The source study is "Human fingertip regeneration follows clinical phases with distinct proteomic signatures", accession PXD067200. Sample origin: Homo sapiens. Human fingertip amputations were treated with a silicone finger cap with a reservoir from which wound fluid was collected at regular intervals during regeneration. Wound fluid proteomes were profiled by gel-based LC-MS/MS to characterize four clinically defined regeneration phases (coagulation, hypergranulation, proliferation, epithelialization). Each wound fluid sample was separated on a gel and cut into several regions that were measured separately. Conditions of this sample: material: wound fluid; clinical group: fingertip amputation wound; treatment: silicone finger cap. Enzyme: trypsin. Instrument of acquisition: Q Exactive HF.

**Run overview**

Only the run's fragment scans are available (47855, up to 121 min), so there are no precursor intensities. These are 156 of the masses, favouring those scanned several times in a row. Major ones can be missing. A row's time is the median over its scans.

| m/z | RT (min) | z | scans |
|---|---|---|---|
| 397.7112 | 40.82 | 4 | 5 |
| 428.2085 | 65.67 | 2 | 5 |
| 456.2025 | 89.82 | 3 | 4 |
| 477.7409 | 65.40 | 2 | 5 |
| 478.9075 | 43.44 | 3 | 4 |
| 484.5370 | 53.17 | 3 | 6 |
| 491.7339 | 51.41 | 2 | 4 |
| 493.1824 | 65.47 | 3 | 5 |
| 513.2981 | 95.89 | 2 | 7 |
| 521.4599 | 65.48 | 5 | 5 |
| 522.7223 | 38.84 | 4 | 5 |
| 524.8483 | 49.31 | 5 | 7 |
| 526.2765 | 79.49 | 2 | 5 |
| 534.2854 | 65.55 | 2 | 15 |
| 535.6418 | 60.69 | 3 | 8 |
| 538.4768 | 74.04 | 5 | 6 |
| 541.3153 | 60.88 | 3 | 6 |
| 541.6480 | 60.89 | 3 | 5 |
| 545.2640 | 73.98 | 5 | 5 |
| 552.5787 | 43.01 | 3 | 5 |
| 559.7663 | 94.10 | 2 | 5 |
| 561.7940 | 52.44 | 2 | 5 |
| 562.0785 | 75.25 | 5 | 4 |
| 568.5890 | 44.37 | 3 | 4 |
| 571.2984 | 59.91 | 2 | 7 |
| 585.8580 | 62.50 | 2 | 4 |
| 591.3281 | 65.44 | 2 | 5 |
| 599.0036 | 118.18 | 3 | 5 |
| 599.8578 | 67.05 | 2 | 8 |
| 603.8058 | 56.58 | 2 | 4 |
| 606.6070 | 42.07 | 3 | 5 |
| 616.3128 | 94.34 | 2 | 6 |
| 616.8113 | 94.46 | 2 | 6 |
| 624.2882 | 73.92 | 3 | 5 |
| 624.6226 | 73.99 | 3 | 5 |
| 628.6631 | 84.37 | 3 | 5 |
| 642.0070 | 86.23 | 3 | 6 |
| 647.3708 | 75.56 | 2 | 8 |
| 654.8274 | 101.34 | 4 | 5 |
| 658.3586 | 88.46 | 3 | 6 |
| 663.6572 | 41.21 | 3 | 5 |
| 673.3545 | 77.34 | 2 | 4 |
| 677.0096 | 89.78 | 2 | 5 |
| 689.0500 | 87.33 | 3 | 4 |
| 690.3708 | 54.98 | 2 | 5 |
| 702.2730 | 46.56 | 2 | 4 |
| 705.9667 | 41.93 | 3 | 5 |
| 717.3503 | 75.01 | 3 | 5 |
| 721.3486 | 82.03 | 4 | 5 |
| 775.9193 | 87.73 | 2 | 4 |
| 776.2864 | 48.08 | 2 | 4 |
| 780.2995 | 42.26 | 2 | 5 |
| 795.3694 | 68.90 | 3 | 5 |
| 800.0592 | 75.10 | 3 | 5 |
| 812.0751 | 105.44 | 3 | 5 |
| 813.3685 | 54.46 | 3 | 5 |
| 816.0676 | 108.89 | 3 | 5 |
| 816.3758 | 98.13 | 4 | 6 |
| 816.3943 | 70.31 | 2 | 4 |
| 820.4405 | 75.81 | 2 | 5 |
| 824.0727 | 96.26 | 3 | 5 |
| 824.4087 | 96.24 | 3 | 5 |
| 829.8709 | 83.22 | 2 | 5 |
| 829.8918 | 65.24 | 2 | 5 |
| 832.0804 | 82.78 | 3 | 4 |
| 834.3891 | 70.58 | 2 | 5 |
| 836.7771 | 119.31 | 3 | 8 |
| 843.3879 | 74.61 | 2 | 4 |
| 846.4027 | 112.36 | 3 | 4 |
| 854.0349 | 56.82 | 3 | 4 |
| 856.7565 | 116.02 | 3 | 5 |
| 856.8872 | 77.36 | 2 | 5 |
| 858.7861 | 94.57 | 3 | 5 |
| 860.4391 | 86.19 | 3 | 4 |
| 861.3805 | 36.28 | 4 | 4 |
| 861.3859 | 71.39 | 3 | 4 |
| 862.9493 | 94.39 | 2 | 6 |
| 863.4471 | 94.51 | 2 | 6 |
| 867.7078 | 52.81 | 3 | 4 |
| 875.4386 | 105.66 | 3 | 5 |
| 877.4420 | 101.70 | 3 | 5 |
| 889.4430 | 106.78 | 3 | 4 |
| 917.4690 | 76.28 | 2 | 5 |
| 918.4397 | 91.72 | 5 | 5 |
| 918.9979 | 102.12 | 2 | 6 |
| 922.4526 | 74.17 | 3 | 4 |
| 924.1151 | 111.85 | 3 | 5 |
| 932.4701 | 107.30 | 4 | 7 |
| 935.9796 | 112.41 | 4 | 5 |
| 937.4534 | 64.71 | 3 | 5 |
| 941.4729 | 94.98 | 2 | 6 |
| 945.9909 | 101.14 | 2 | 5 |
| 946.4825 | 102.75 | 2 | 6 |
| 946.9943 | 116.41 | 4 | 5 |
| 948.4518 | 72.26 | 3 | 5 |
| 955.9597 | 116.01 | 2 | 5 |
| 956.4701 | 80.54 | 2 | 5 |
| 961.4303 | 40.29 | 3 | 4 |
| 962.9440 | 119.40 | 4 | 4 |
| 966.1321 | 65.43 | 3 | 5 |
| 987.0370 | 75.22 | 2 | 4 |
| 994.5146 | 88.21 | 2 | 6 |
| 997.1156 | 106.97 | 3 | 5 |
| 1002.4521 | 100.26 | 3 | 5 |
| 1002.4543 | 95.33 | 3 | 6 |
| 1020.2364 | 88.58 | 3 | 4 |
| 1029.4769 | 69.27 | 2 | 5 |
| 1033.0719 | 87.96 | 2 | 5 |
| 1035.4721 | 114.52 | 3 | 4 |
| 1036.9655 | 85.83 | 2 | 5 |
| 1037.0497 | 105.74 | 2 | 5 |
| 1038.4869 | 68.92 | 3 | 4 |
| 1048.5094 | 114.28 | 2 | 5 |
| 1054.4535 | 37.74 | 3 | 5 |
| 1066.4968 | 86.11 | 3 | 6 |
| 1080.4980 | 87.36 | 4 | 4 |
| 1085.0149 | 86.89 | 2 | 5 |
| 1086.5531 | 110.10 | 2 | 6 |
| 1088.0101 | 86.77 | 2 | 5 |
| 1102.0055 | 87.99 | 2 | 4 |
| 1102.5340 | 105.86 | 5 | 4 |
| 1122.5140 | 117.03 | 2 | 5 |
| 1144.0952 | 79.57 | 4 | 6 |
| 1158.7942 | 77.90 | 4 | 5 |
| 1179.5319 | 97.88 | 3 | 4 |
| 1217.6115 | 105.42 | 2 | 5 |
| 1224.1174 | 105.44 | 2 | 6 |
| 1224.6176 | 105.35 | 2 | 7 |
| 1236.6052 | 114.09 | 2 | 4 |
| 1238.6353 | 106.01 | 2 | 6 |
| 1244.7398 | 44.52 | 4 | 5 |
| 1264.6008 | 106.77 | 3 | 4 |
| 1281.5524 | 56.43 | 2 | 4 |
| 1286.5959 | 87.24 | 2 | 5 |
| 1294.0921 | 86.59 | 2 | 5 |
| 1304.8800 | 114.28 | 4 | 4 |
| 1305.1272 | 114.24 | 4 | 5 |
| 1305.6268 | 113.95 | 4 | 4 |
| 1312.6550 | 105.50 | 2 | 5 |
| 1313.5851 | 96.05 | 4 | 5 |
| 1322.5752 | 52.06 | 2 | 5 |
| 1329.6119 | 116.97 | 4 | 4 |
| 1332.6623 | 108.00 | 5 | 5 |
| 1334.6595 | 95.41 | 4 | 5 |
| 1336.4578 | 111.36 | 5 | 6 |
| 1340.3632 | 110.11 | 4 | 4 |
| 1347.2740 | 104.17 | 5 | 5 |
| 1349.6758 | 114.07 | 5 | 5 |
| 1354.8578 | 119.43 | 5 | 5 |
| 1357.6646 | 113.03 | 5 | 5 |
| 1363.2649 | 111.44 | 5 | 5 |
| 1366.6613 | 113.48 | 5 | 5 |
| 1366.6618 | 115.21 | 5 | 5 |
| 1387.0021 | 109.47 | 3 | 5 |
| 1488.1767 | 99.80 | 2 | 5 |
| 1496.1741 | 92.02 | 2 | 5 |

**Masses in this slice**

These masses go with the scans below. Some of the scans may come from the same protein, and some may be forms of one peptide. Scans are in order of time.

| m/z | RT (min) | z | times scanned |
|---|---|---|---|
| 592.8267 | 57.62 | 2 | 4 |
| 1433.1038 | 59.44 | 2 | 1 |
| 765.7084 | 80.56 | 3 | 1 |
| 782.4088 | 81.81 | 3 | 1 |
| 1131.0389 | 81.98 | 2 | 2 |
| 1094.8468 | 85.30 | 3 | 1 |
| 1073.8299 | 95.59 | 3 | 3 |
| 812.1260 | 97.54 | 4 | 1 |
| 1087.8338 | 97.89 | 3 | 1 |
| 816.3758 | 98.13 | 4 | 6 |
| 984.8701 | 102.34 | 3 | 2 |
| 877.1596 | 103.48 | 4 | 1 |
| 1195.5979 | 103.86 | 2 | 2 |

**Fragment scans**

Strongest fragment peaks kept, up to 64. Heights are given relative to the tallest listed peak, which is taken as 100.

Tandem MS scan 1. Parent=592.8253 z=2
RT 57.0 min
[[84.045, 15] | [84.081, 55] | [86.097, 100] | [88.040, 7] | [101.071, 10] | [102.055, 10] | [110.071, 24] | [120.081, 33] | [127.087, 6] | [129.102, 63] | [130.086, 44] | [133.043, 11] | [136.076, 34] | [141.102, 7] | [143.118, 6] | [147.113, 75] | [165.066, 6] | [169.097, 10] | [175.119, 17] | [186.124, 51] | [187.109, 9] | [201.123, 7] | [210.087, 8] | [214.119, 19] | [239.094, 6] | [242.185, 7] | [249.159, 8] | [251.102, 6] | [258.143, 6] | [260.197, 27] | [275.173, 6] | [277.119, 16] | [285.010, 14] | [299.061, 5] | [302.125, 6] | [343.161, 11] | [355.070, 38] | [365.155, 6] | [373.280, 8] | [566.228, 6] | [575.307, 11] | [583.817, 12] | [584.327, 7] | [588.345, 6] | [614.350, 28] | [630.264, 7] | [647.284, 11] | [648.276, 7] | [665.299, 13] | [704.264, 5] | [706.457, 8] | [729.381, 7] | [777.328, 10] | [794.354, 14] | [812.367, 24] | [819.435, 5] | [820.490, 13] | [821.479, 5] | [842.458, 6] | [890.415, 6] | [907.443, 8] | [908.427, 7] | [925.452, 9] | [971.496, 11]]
Assignments: [(147.11, "y1"), (260.20, "y2"), (373.28, "y3"), (820.49, "y7"), (365.16, "b3"), (566.23, "b5"), (665.30, "b6"), (812.37, "b7"), (925.45, "b8"), (129.10, "y1-H2O"), (130.09, "y1-NH3"), (242.19, "y2-H2O"), (210.09, "b2-H2O"), (647.28, "b6-H2O"), (648.28, "b6-NH3"), (794.35, "b7-H2O"), (907.44, "b8-H2O"), (908.43, "b8-NH3"), (583.82, "precursor-H2O++"), (169.10, "SV-H2O internal"), (187.11, "SV internal"), (84.05, "imm(Q-NH3)"), (84.08, "imm(K-NH3)"), (86.10, "imm(L/I)"), (101.07, "imm(Q)"), (110.07, "imm(H)"), (120.08, "imm(F)")]
Likeliest peptide: (+42.01)-QGHNSVFLIK [75%]
Source protein: Hemopexin (HPX, P02790), if the peptide is right

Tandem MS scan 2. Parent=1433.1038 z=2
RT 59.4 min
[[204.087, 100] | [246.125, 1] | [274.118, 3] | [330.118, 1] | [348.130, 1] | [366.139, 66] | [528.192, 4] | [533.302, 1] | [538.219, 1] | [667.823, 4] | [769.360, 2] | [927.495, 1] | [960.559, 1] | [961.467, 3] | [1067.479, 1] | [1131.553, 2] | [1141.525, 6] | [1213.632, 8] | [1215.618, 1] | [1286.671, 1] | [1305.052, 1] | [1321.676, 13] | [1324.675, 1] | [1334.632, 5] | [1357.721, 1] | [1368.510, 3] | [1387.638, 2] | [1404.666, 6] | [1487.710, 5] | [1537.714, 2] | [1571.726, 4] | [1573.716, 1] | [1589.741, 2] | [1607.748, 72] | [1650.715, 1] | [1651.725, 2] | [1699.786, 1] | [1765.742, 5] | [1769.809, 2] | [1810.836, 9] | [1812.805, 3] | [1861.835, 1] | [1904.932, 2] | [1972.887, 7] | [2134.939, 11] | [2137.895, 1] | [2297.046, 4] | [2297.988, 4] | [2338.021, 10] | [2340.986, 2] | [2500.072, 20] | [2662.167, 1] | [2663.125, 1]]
Assignments: -
Likeliest peptide: no peptide assigned

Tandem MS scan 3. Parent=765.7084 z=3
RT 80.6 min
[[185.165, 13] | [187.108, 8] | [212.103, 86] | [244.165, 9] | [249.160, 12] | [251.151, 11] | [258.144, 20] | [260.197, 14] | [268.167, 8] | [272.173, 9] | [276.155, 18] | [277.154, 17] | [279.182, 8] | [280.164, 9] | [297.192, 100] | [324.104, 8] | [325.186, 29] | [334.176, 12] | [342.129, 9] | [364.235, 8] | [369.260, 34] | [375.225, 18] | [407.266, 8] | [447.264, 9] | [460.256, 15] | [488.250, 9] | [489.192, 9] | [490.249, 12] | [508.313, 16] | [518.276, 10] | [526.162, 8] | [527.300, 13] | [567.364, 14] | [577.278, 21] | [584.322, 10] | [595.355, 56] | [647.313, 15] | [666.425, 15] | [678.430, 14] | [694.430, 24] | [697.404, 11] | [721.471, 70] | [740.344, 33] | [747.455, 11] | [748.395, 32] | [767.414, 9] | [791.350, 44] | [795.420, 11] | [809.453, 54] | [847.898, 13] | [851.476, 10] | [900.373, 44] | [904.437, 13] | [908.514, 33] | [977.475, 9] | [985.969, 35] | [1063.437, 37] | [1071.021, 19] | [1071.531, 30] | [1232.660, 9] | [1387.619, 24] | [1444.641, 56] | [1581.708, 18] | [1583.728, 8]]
Assignments: [(276.16, "y2"), (375.23, "y3"), (490.25, "y4"), (577.28, "y5"), (740.34, "y6"), (900.37, "y7"), (1063.44, "y8"), (1387.62, "y11"), (1444.64, "y12"), (1581.71, "y13"), (791.35, "y13++"), (847.90, "y14++"), (904.44, "y15++"), (985.97, "y16++"), (1071.02, "y18++"), (212.10, "b3"), (325.19, "b4"), (488.25, "b5"), (851.48, "b8"), (258.14, "y2-H2O"), (297.19, "a4"), (460.26, "a5"), (249.16, "LY-CO internal"), (251.15, "IH internal"), (268.17, "PGL internal"), (277.15, "LY internal"), (324.10, "YC(+57.02) internal"), (334.18, "GLY internal"), (364.24, "LIH internal"), (526.16, "C(+57.02)YSD internal"), (527.30, "YLIH internal"), (1071.53, "y18++ M+1")]
Likeliest peptide: GPGLYLIHGPNLYC(+57.02)YSDVEK [99%]
Source protein: Hemopexin (HPX, P02790)

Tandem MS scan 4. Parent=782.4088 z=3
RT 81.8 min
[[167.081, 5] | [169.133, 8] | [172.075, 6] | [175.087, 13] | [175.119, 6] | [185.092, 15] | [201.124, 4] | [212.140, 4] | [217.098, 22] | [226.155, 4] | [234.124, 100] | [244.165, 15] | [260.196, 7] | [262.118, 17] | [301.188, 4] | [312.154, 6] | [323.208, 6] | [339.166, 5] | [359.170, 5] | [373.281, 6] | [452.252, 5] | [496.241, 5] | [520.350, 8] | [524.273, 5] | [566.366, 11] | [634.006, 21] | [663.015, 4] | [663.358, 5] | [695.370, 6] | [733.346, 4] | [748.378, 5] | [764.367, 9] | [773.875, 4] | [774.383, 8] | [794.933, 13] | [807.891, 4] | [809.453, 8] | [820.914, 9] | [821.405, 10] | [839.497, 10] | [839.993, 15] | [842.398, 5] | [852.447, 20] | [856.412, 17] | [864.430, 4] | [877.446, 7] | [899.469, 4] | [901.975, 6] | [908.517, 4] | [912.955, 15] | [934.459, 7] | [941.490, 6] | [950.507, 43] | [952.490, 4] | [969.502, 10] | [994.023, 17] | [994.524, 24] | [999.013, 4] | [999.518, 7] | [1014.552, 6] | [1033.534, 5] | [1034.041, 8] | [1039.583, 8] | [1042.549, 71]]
Assignments: [(260.20, "y2"), (373.28, "y3"), (520.35, "y4"), (794.93, "y14++"), (852.45, "y15++"), (901.98, "y16++"), (950.51, "y17++"), (994.02, "y18++"), (663.02, "y18+++"), (1042.55, "y19++"), (695.37, "y19+++"), (262.12, "b2"), (359.17, "b3"), (1034.04, "y19-NH3++"), (234.12, "a2"), (167.08, "PS-H2O internal"), (185.09, "PS internal"), (312.15, "PVD internal"), (496.24, "PSPVD internal"), (994.52, "y18++ M+1")]
Likeliest peptide: NFPSPVDAAFRQGHN(+0.98)SVFLIK [65%]; NFPSPVDAAFRQ(+0.98)GHNSVFLIK [15%]
The doubt is over which residue is modified.
Source protein: Hemopexin (HPX, P02790), if the peptide is right

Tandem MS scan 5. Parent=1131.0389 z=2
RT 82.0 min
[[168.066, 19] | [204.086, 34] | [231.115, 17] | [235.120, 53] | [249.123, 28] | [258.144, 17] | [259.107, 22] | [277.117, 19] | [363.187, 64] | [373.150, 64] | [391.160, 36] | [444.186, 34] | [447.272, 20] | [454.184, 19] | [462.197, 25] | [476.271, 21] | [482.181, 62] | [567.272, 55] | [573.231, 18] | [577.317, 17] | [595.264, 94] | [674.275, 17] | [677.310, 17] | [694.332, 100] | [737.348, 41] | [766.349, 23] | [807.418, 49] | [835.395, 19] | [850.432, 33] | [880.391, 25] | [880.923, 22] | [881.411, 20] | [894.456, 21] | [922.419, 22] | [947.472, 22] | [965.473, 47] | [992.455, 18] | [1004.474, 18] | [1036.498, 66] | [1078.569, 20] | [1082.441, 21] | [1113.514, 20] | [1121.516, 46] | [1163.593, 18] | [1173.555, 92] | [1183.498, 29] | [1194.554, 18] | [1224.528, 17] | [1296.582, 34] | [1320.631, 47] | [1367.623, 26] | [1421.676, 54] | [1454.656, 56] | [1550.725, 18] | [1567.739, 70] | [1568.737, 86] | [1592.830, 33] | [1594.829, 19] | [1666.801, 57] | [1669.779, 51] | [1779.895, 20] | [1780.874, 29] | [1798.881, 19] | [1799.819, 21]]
Assignments: [(766.35, "y7"), (880.39, "y8"), (1082.44, "y10"), (1183.50, "y11"), (1296.58, "y12"), (1367.62, "y13"), (1454.66, "y14"), (1567.74, "y15"), (1666.80, "y16"), (1779.90, "y17"), (482.18, "b4"), (595.26, "b5"), (694.33, "b6"), (807.42, "b7"), (894.46, "b8"), (1078.57, "b10"), (880.92, "b17++"), (1550.73, "y15-NH3"), (947.47, "b9-H2O"), (1004.47, "b19-NH3++"), (454.18, "a4"), (567.27, "a5"), (447.27, "PHLV internal"), (1568.74, "y15 M+1")]
Likeliest peptide: C(+57.02)SPHLVLSALTSDNHGATYAF [99%]
Source protein: Hemopexin (HPX, P02790)

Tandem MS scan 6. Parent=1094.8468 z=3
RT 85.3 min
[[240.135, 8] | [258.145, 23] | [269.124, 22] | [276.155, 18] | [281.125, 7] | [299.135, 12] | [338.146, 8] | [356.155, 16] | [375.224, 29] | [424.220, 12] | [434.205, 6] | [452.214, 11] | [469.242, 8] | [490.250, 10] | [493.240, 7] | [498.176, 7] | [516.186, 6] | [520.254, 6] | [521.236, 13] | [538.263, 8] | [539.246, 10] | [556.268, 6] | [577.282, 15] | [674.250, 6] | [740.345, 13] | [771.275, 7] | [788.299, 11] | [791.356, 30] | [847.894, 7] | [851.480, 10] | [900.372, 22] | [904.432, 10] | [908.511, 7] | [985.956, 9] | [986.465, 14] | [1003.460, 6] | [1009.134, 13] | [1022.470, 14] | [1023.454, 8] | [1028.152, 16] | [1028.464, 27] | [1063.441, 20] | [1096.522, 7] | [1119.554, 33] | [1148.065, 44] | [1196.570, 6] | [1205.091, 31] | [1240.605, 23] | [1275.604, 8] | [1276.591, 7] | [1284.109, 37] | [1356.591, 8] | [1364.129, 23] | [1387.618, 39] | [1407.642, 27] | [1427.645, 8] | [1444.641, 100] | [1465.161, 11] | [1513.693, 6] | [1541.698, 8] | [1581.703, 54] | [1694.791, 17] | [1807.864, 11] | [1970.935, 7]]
Against scan 3, this peptide measures about 987.42 Da heavier. The peaks in common include scan 3's y8, y11, y12, y13, y13++, y14++, y15++ and y16++.
Assignments: [(276.16, "y2"), (375.22, "y3"), (490.25, "y4"), (577.28, "y5"), (740.35, "y6"), (900.37, "y7"), (1063.44, "y8"), (1387.62, "y11"), (1444.64, "y12"), (1581.70, "y13"), (791.36, "y13++"), (1694.79, "y14"), (847.89, "y14++"), (1807.86, "y15"), (904.43, "y15++"), (1970.94, "y16"), (985.96, "y16++"), (1119.55, "y19++"), (1148.07, "y20++"), (1205.09, "y21++"), (1240.61, "y22++"), (1284.11, "y23++"), (1364.13, "y24++"), (1407.64, "y25++"), (1009.13, "y27+++"), (1541.70, "y28++"), (258.15, "b3"), (469.24, "b5"), (556.27, "b6"), (1196.57, "y21-NH3++"), (1275.60, "y23-NH3++"), (240.14, "b3-H2O"), (452.21, "b5-NH3"), (538.26, "b6-H2O"), (539.25, "b6-NH3"), (269.12, "GPN internal"), (281.13, "PNS-H2O internal"), (299.14, "PNS internal"), (356.16, "GPNS internal"), (986.47, "y16++ M+1")]
Likeliest peptide: SLGPNSC(+57.02)SANGPGLYLIHGPNLYC(+57.02)YSDVEK [99%]
Source protein: Hemopexin (HPX, P02790)

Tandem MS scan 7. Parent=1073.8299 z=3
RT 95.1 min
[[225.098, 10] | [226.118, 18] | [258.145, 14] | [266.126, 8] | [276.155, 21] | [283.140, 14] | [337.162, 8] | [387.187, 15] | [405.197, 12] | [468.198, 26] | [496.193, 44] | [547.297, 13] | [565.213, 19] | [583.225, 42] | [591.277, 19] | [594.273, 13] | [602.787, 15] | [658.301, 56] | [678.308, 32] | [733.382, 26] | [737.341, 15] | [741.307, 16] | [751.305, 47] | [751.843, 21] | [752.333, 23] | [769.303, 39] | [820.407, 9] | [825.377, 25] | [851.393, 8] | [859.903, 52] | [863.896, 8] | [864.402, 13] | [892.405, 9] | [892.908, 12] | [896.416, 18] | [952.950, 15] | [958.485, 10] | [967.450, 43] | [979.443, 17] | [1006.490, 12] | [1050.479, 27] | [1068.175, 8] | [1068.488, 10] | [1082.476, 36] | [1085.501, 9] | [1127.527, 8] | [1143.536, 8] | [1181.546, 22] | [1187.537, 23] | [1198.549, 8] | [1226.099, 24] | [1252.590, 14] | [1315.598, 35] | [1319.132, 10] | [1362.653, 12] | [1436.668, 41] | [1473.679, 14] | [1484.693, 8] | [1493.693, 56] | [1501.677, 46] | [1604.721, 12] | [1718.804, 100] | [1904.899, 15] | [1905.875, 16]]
Assignments: [(276.16, "y2"), (405.20, "y3"), (591.28, "y4"), (678.31, "y5"), (825.38, "y6"), (896.42, "y7"), (967.45, "y8"), (1082.48, "y9"), (1181.55, "y10"), (1252.59, "y11"), (1436.67, "y13"), (1493.69, "y14"), (1718.80, "y16"), (859.90, "y16++"), (952.95, "y17++"), (1085.50, "y19++"), (1226.10, "y22++"), (1319.13, "y23++"), (1362.65, "y24++"), (496.19, "b4"), (583.23, "b5"), (769.30, "b6"), (979.44, "b8"), (1050.48, "b9"), (1187.54, "b10"), (594.27, "b10++"), (1315.60, "b11"), (658.30, "b11++"), (1501.68, "b12"), (863.90, "b14++"), (892.41, "b15++"), (258.15, "y2-H2O"), (387.19, "y3-H2O"), (1604.72, "y15-NH3"), (851.39, "y16-NH3++"), (565.21, "b5-H2O"), (468.20, "a4"), (741.31, "a6"), (1473.68, "a12"), (225.10, "HS internal"), (226.12, "PQ internal"), (266.13, "HQ internal"), (283.14, "PQG internal"), (337.16, "AHQ internal"), (547.30, "PIAHQ internal"), (733.38, "PIAHQW internal"), (864.40, "b14++ M+1"), (892.91, "b15++ M+1")]
Likeliest peptide: DGWHSWPIAHQWPQGPSAVDAAFSWEEK [99%]
Source protein: Hemopexin (HPX, P02790)

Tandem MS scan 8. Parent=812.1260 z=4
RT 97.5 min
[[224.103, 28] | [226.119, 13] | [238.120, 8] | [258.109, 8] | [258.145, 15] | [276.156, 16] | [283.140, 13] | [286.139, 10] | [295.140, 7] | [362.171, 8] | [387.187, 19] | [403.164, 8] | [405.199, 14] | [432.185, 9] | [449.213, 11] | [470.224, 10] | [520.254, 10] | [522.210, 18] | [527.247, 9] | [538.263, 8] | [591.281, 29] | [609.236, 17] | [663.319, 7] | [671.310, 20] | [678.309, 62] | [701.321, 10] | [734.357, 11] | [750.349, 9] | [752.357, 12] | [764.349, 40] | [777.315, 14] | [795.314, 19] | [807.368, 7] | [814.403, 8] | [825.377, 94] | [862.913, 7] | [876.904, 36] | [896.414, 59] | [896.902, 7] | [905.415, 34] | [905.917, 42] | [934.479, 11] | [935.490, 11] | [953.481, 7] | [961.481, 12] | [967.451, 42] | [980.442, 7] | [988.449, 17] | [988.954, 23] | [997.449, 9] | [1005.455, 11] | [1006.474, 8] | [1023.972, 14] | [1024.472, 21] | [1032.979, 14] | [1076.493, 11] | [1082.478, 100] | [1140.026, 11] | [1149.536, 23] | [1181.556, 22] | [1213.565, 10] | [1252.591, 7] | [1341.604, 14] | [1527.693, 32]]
Against scan 7, the neutral mass is about 26.01 Da heavier. Shared peaks include scan 7's y4, y5, y6, y7, y8, y9, y10 and y11. Moved by the same mass: scan 7's b4 to 522.21, b5 to 609.24, b6 to 795.31, b8 to 1005.46, b9 to 1076.49.
Assignments: [(276.16, "y2"), (405.20, "y3"), (591.28, "y4"), (678.31, "y5"), (825.38, "y6"), (896.41, "y7"), (967.45, "y8"), (1082.48, "y9"), (1181.56, "y10"), (1252.59, "y11"), (522.21, "b4"), (609.24, "b5"), (795.31, "b6"), (1005.46, "b8"), (1076.49, "b9"), (1213.57, "b10"), (1341.60, "b11"), (671.31, "b11++"), (1527.69, "b12"), (764.35, "b12++"), (876.90, "b14++"), (905.42, "b15++"), (997.45, "b17++"), (1032.98, "b18++"), (1140.03, "b20++"), (258.15, "y2-H2O"), (387.19, "y3-H2O"), (807.37, "y6-H2O"), (777.32, "b6-H2O"), (896.90, "b15-NH3++"), (988.45, "b17-H2O++"), (988.95, "b17-NH3++"), (1023.97, "b18-H2O++"), (1024.47, "b18-NH3++"), (226.12, "PQ internal"), (258.11, "DAA internal"), (283.14, "PQG internal"), (286.14, "AVD internal"), (403.16, "SWE internal"), (470.22, "PSAVD internal"), (538.26, "PQGPSA internal"), (905.92, "b15++ M+1")]
Likeliest peptide: (+26.02)-DGWHSWPIAHQWPQGPSAVDAAFSWEEK [70%]
Source protein: Hemopexin (HPX, P02790), if the peptide is right

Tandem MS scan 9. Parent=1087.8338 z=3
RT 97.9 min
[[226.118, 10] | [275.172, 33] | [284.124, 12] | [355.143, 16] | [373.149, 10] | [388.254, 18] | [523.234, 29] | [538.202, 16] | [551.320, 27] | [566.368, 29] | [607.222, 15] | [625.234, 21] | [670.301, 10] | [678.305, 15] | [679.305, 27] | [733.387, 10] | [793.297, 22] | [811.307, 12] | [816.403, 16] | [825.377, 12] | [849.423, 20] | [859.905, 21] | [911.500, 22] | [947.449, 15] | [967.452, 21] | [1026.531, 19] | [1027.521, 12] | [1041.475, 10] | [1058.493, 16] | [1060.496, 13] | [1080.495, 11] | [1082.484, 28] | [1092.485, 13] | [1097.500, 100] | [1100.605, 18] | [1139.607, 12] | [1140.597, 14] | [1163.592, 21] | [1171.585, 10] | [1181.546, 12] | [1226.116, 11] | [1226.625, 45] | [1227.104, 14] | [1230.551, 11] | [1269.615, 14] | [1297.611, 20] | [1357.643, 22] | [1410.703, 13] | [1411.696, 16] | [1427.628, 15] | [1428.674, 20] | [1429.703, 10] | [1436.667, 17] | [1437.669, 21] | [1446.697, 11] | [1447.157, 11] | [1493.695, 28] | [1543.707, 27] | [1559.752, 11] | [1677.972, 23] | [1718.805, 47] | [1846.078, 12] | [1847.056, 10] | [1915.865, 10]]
Against scan 7, the neutral mass is about 42.01 Da heavier. Shared peaks include that scan's y6, y8, y9, y10, y13, y14, y16 and y16++. Moved by the same mass, divided by the ion's charge: that scan's b4 to 538.20, b5 to 625.23, b6 to 811.31, b9 to 1092.49, b11++ to 679.31.
Assignments: [(678.31, "y5"), (825.38, "y6"), (967.45, "y8"), (1082.48, "y9"), (1181.55, "y10"), (670.30, "y12++"), (1436.67, "y13"), (1493.70, "y14"), (1718.81, "y16"), (859.91, "y16++"), (538.20, "b4"), (625.23, "b5"), (811.31, "b6"), (1092.49, "b9"), (679.31, "b11++"), (1543.71, "b12"), (607.22, "b5-H2O"), (793.30, "b6-H2O"), (373.15, "a3"), (1437.67, "y13 M+1")]
Likeliest peptide: (+42.01)-DGWHSWPIAHQWPQGPSAVDAAFSWEEK [80%]
Source protein: Hemopexin (HPX, P02790), if the peptide is right

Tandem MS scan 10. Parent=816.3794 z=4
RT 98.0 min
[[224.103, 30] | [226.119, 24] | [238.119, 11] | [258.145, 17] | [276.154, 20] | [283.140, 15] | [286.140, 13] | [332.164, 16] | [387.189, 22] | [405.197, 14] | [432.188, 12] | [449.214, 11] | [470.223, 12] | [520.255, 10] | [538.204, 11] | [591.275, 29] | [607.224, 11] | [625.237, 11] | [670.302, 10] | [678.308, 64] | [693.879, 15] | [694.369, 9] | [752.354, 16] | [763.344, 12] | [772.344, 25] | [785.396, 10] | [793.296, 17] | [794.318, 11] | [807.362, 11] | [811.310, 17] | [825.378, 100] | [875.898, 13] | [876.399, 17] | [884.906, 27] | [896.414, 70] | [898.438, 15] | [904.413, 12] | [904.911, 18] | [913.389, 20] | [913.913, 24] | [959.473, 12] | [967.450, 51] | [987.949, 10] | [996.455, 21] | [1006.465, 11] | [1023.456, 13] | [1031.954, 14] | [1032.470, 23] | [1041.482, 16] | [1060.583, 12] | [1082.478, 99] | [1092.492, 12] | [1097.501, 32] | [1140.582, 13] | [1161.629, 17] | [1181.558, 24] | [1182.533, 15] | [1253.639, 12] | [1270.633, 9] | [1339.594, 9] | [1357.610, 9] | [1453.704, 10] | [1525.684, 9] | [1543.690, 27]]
Assignments: -
Likeliest peptide: no peptide assigned

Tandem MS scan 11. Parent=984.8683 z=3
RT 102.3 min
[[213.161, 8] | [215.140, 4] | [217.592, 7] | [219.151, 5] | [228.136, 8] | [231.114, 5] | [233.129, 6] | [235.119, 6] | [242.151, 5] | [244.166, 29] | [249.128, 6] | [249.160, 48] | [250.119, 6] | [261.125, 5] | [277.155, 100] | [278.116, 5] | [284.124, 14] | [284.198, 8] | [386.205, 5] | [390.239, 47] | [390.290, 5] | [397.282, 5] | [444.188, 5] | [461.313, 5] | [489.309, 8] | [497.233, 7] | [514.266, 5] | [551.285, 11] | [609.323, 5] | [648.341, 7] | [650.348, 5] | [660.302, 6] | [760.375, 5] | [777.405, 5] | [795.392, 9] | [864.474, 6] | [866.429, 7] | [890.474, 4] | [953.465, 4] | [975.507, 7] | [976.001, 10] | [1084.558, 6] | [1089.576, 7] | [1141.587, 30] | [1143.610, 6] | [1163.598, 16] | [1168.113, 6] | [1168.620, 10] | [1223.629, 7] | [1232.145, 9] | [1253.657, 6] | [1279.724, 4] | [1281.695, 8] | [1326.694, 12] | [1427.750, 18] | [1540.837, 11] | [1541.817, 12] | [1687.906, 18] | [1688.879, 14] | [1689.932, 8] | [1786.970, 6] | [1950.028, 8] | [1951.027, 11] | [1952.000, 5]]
Assignments: [(244.17, "y2"), (551.29, "y5"), (650.35, "y6"), (864.47, "y8"), (514.27, "y9++"), (1084.56, "y10"), (1141.59, "y11"), (1541.82, "y14"), (1688.88, "y15"), (1951.03, "y17"), (976.00, "y17++"), (1089.58, "y19++"), (1168.62, "y21++"), (277.16, "b2"), (390.24, "b3"), (489.31, "b4"), (1223.63, "y22-H2O++"), (1143.61, "b20-NH3++"), (249.16, "a2"), (461.31, "a4"), (213.16, "LV internal"), (215.14, "LT internal"), (228.14, "VQ internal"), (233.13, "YP-CO internal"), (261.13, "YP internal"), (386.21, "VQGT internal")]
Likeliest peptide: LYLVQGTQVYVFLTK(+58.01)GGYTLVSGYPK [70%]
Source protein: Hemopexin (HPX, P02790), if the peptide is right

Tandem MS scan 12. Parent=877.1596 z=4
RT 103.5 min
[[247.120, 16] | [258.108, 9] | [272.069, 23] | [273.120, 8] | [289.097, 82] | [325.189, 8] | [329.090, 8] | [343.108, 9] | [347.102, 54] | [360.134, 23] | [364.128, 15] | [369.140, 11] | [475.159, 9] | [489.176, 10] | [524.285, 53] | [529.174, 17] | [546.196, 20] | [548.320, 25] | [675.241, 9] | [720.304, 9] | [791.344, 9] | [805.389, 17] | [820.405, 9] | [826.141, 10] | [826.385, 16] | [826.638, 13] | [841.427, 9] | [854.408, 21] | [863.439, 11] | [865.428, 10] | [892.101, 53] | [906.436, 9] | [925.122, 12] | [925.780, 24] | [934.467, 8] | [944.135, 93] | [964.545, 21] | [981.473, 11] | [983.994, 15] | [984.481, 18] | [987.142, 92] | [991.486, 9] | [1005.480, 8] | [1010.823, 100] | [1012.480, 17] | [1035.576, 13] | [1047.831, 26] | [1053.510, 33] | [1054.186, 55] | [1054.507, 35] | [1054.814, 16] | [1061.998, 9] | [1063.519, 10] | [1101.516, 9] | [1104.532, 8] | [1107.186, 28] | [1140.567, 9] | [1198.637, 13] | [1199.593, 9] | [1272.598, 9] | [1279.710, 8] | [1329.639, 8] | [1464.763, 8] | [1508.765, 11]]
Assignments: -
Likeliest peptide: unknown

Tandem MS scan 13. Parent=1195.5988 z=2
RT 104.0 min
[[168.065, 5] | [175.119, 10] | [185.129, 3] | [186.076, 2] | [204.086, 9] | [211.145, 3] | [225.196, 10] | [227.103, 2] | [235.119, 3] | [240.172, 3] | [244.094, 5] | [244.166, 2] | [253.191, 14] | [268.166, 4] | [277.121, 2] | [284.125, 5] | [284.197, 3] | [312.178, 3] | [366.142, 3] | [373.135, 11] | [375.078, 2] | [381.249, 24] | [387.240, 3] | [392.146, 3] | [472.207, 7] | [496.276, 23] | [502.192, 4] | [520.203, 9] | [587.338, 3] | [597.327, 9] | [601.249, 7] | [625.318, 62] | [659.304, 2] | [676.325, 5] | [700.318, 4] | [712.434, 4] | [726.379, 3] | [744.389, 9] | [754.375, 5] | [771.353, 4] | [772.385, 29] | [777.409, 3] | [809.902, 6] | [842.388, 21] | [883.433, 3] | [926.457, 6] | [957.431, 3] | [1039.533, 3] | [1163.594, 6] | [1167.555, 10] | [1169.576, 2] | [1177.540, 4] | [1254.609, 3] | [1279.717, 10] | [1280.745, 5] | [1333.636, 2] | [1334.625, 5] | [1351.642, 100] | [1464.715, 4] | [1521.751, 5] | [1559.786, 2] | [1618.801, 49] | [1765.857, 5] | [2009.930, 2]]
Assignments: [(175.12, "y1"), (312.18, "y2"), (472.21, "y3"), (601.25, "y4"), (700.32, "y5"), (771.35, "y6"), (842.39, "y7"), (957.43, "y8"), (1167.56, "y10"), (1351.64, "y12"), (676.33, "y12++"), (1464.72, "y13"), (1521.75, "y14"), (1618.80, "y15"), (809.90, "y15++"), (1765.86, "y16"), (883.43, "y16++"), (2009.93, "y18"), (253.19, "b2"), (381.25, "b3"), (496.28, "b4"), (625.32, "b5"), (772.39, "b6"), (926.46, "b8"), (1039.53, "b9"), (1333.64, "y12-H2O"), (1334.63, "y12-NH3"), (754.38, "b6-H2O"), (225.20, "a2"), (597.33, "a5"), (744.39, "a6"), (211.15, "IP internal"), (244.09, "QD internal"), (268.17, "PGI internal"), (373.14, "QDE internal"), (392.15, "DEF internal"), (520.20, "QDEF internal")]
Likeliest peptide: (+26.02)-LLQDEFPGIPSPLDAAVEC(+57.02)HR [90%]
Source protein: Hemopexin (HPX, P02790)

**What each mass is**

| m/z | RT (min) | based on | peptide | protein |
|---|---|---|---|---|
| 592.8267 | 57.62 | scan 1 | (+42.01)-QGHNSVFLIK (uncertain) | HPX, if the peptide is right |
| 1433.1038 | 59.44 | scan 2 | unlabelled | - |
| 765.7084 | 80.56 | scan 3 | GPGLYLIHGPNLYC(+57.02)YSDVEK | HPX |
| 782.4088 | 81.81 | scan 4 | NFPSPVDAAFRQGHN(+0.98)SVFLIK (uncertain) | HPX, if the peptide is right |
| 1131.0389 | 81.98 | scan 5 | C(+57.02)SPHLVLSALTSDNHGATYAF | HPX |
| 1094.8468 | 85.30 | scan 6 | SLGPNSC(+57.02)SANGPGLYLIHGPNLYC(+57.02)YSDVEK | HPX |
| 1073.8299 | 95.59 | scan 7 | DGWHSWPIAHQWPQGPSAVDAAFSWEEK | HPX |
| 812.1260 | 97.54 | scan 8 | (+26.02)-DGWHSWPIAHQWPQGPSAVDAAFSWEEK (uncertain) | HPX, if the peptide is right |
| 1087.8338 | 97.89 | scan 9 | (+42.01)-DGWHSWPIAHQWPQGPSAVDAAFSWEEK (uncertain) | HPX, if the peptide is right |
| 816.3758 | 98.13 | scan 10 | unlabelled | - |
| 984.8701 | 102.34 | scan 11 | LYLVQGTQVYVFLTK(+58.01)GGYTLVSGYPK (uncertain) | HPX, if the peptide is right |
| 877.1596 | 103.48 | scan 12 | unlabelled | - |
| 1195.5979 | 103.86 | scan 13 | (+26.02)-LLQDEFPGIPSPLDAAVEC(+57.02)HR | HPX |

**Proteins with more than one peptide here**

- Scans 3, 5, 6, 7 and 13: 5 peptides of Hemopexin (HPX, P02790). These scans cover residues 131-151, 257-277, 290-317 and 412-441 of its 462 residues. Scans 1, 4, 8, 9 and 11 may belong here too.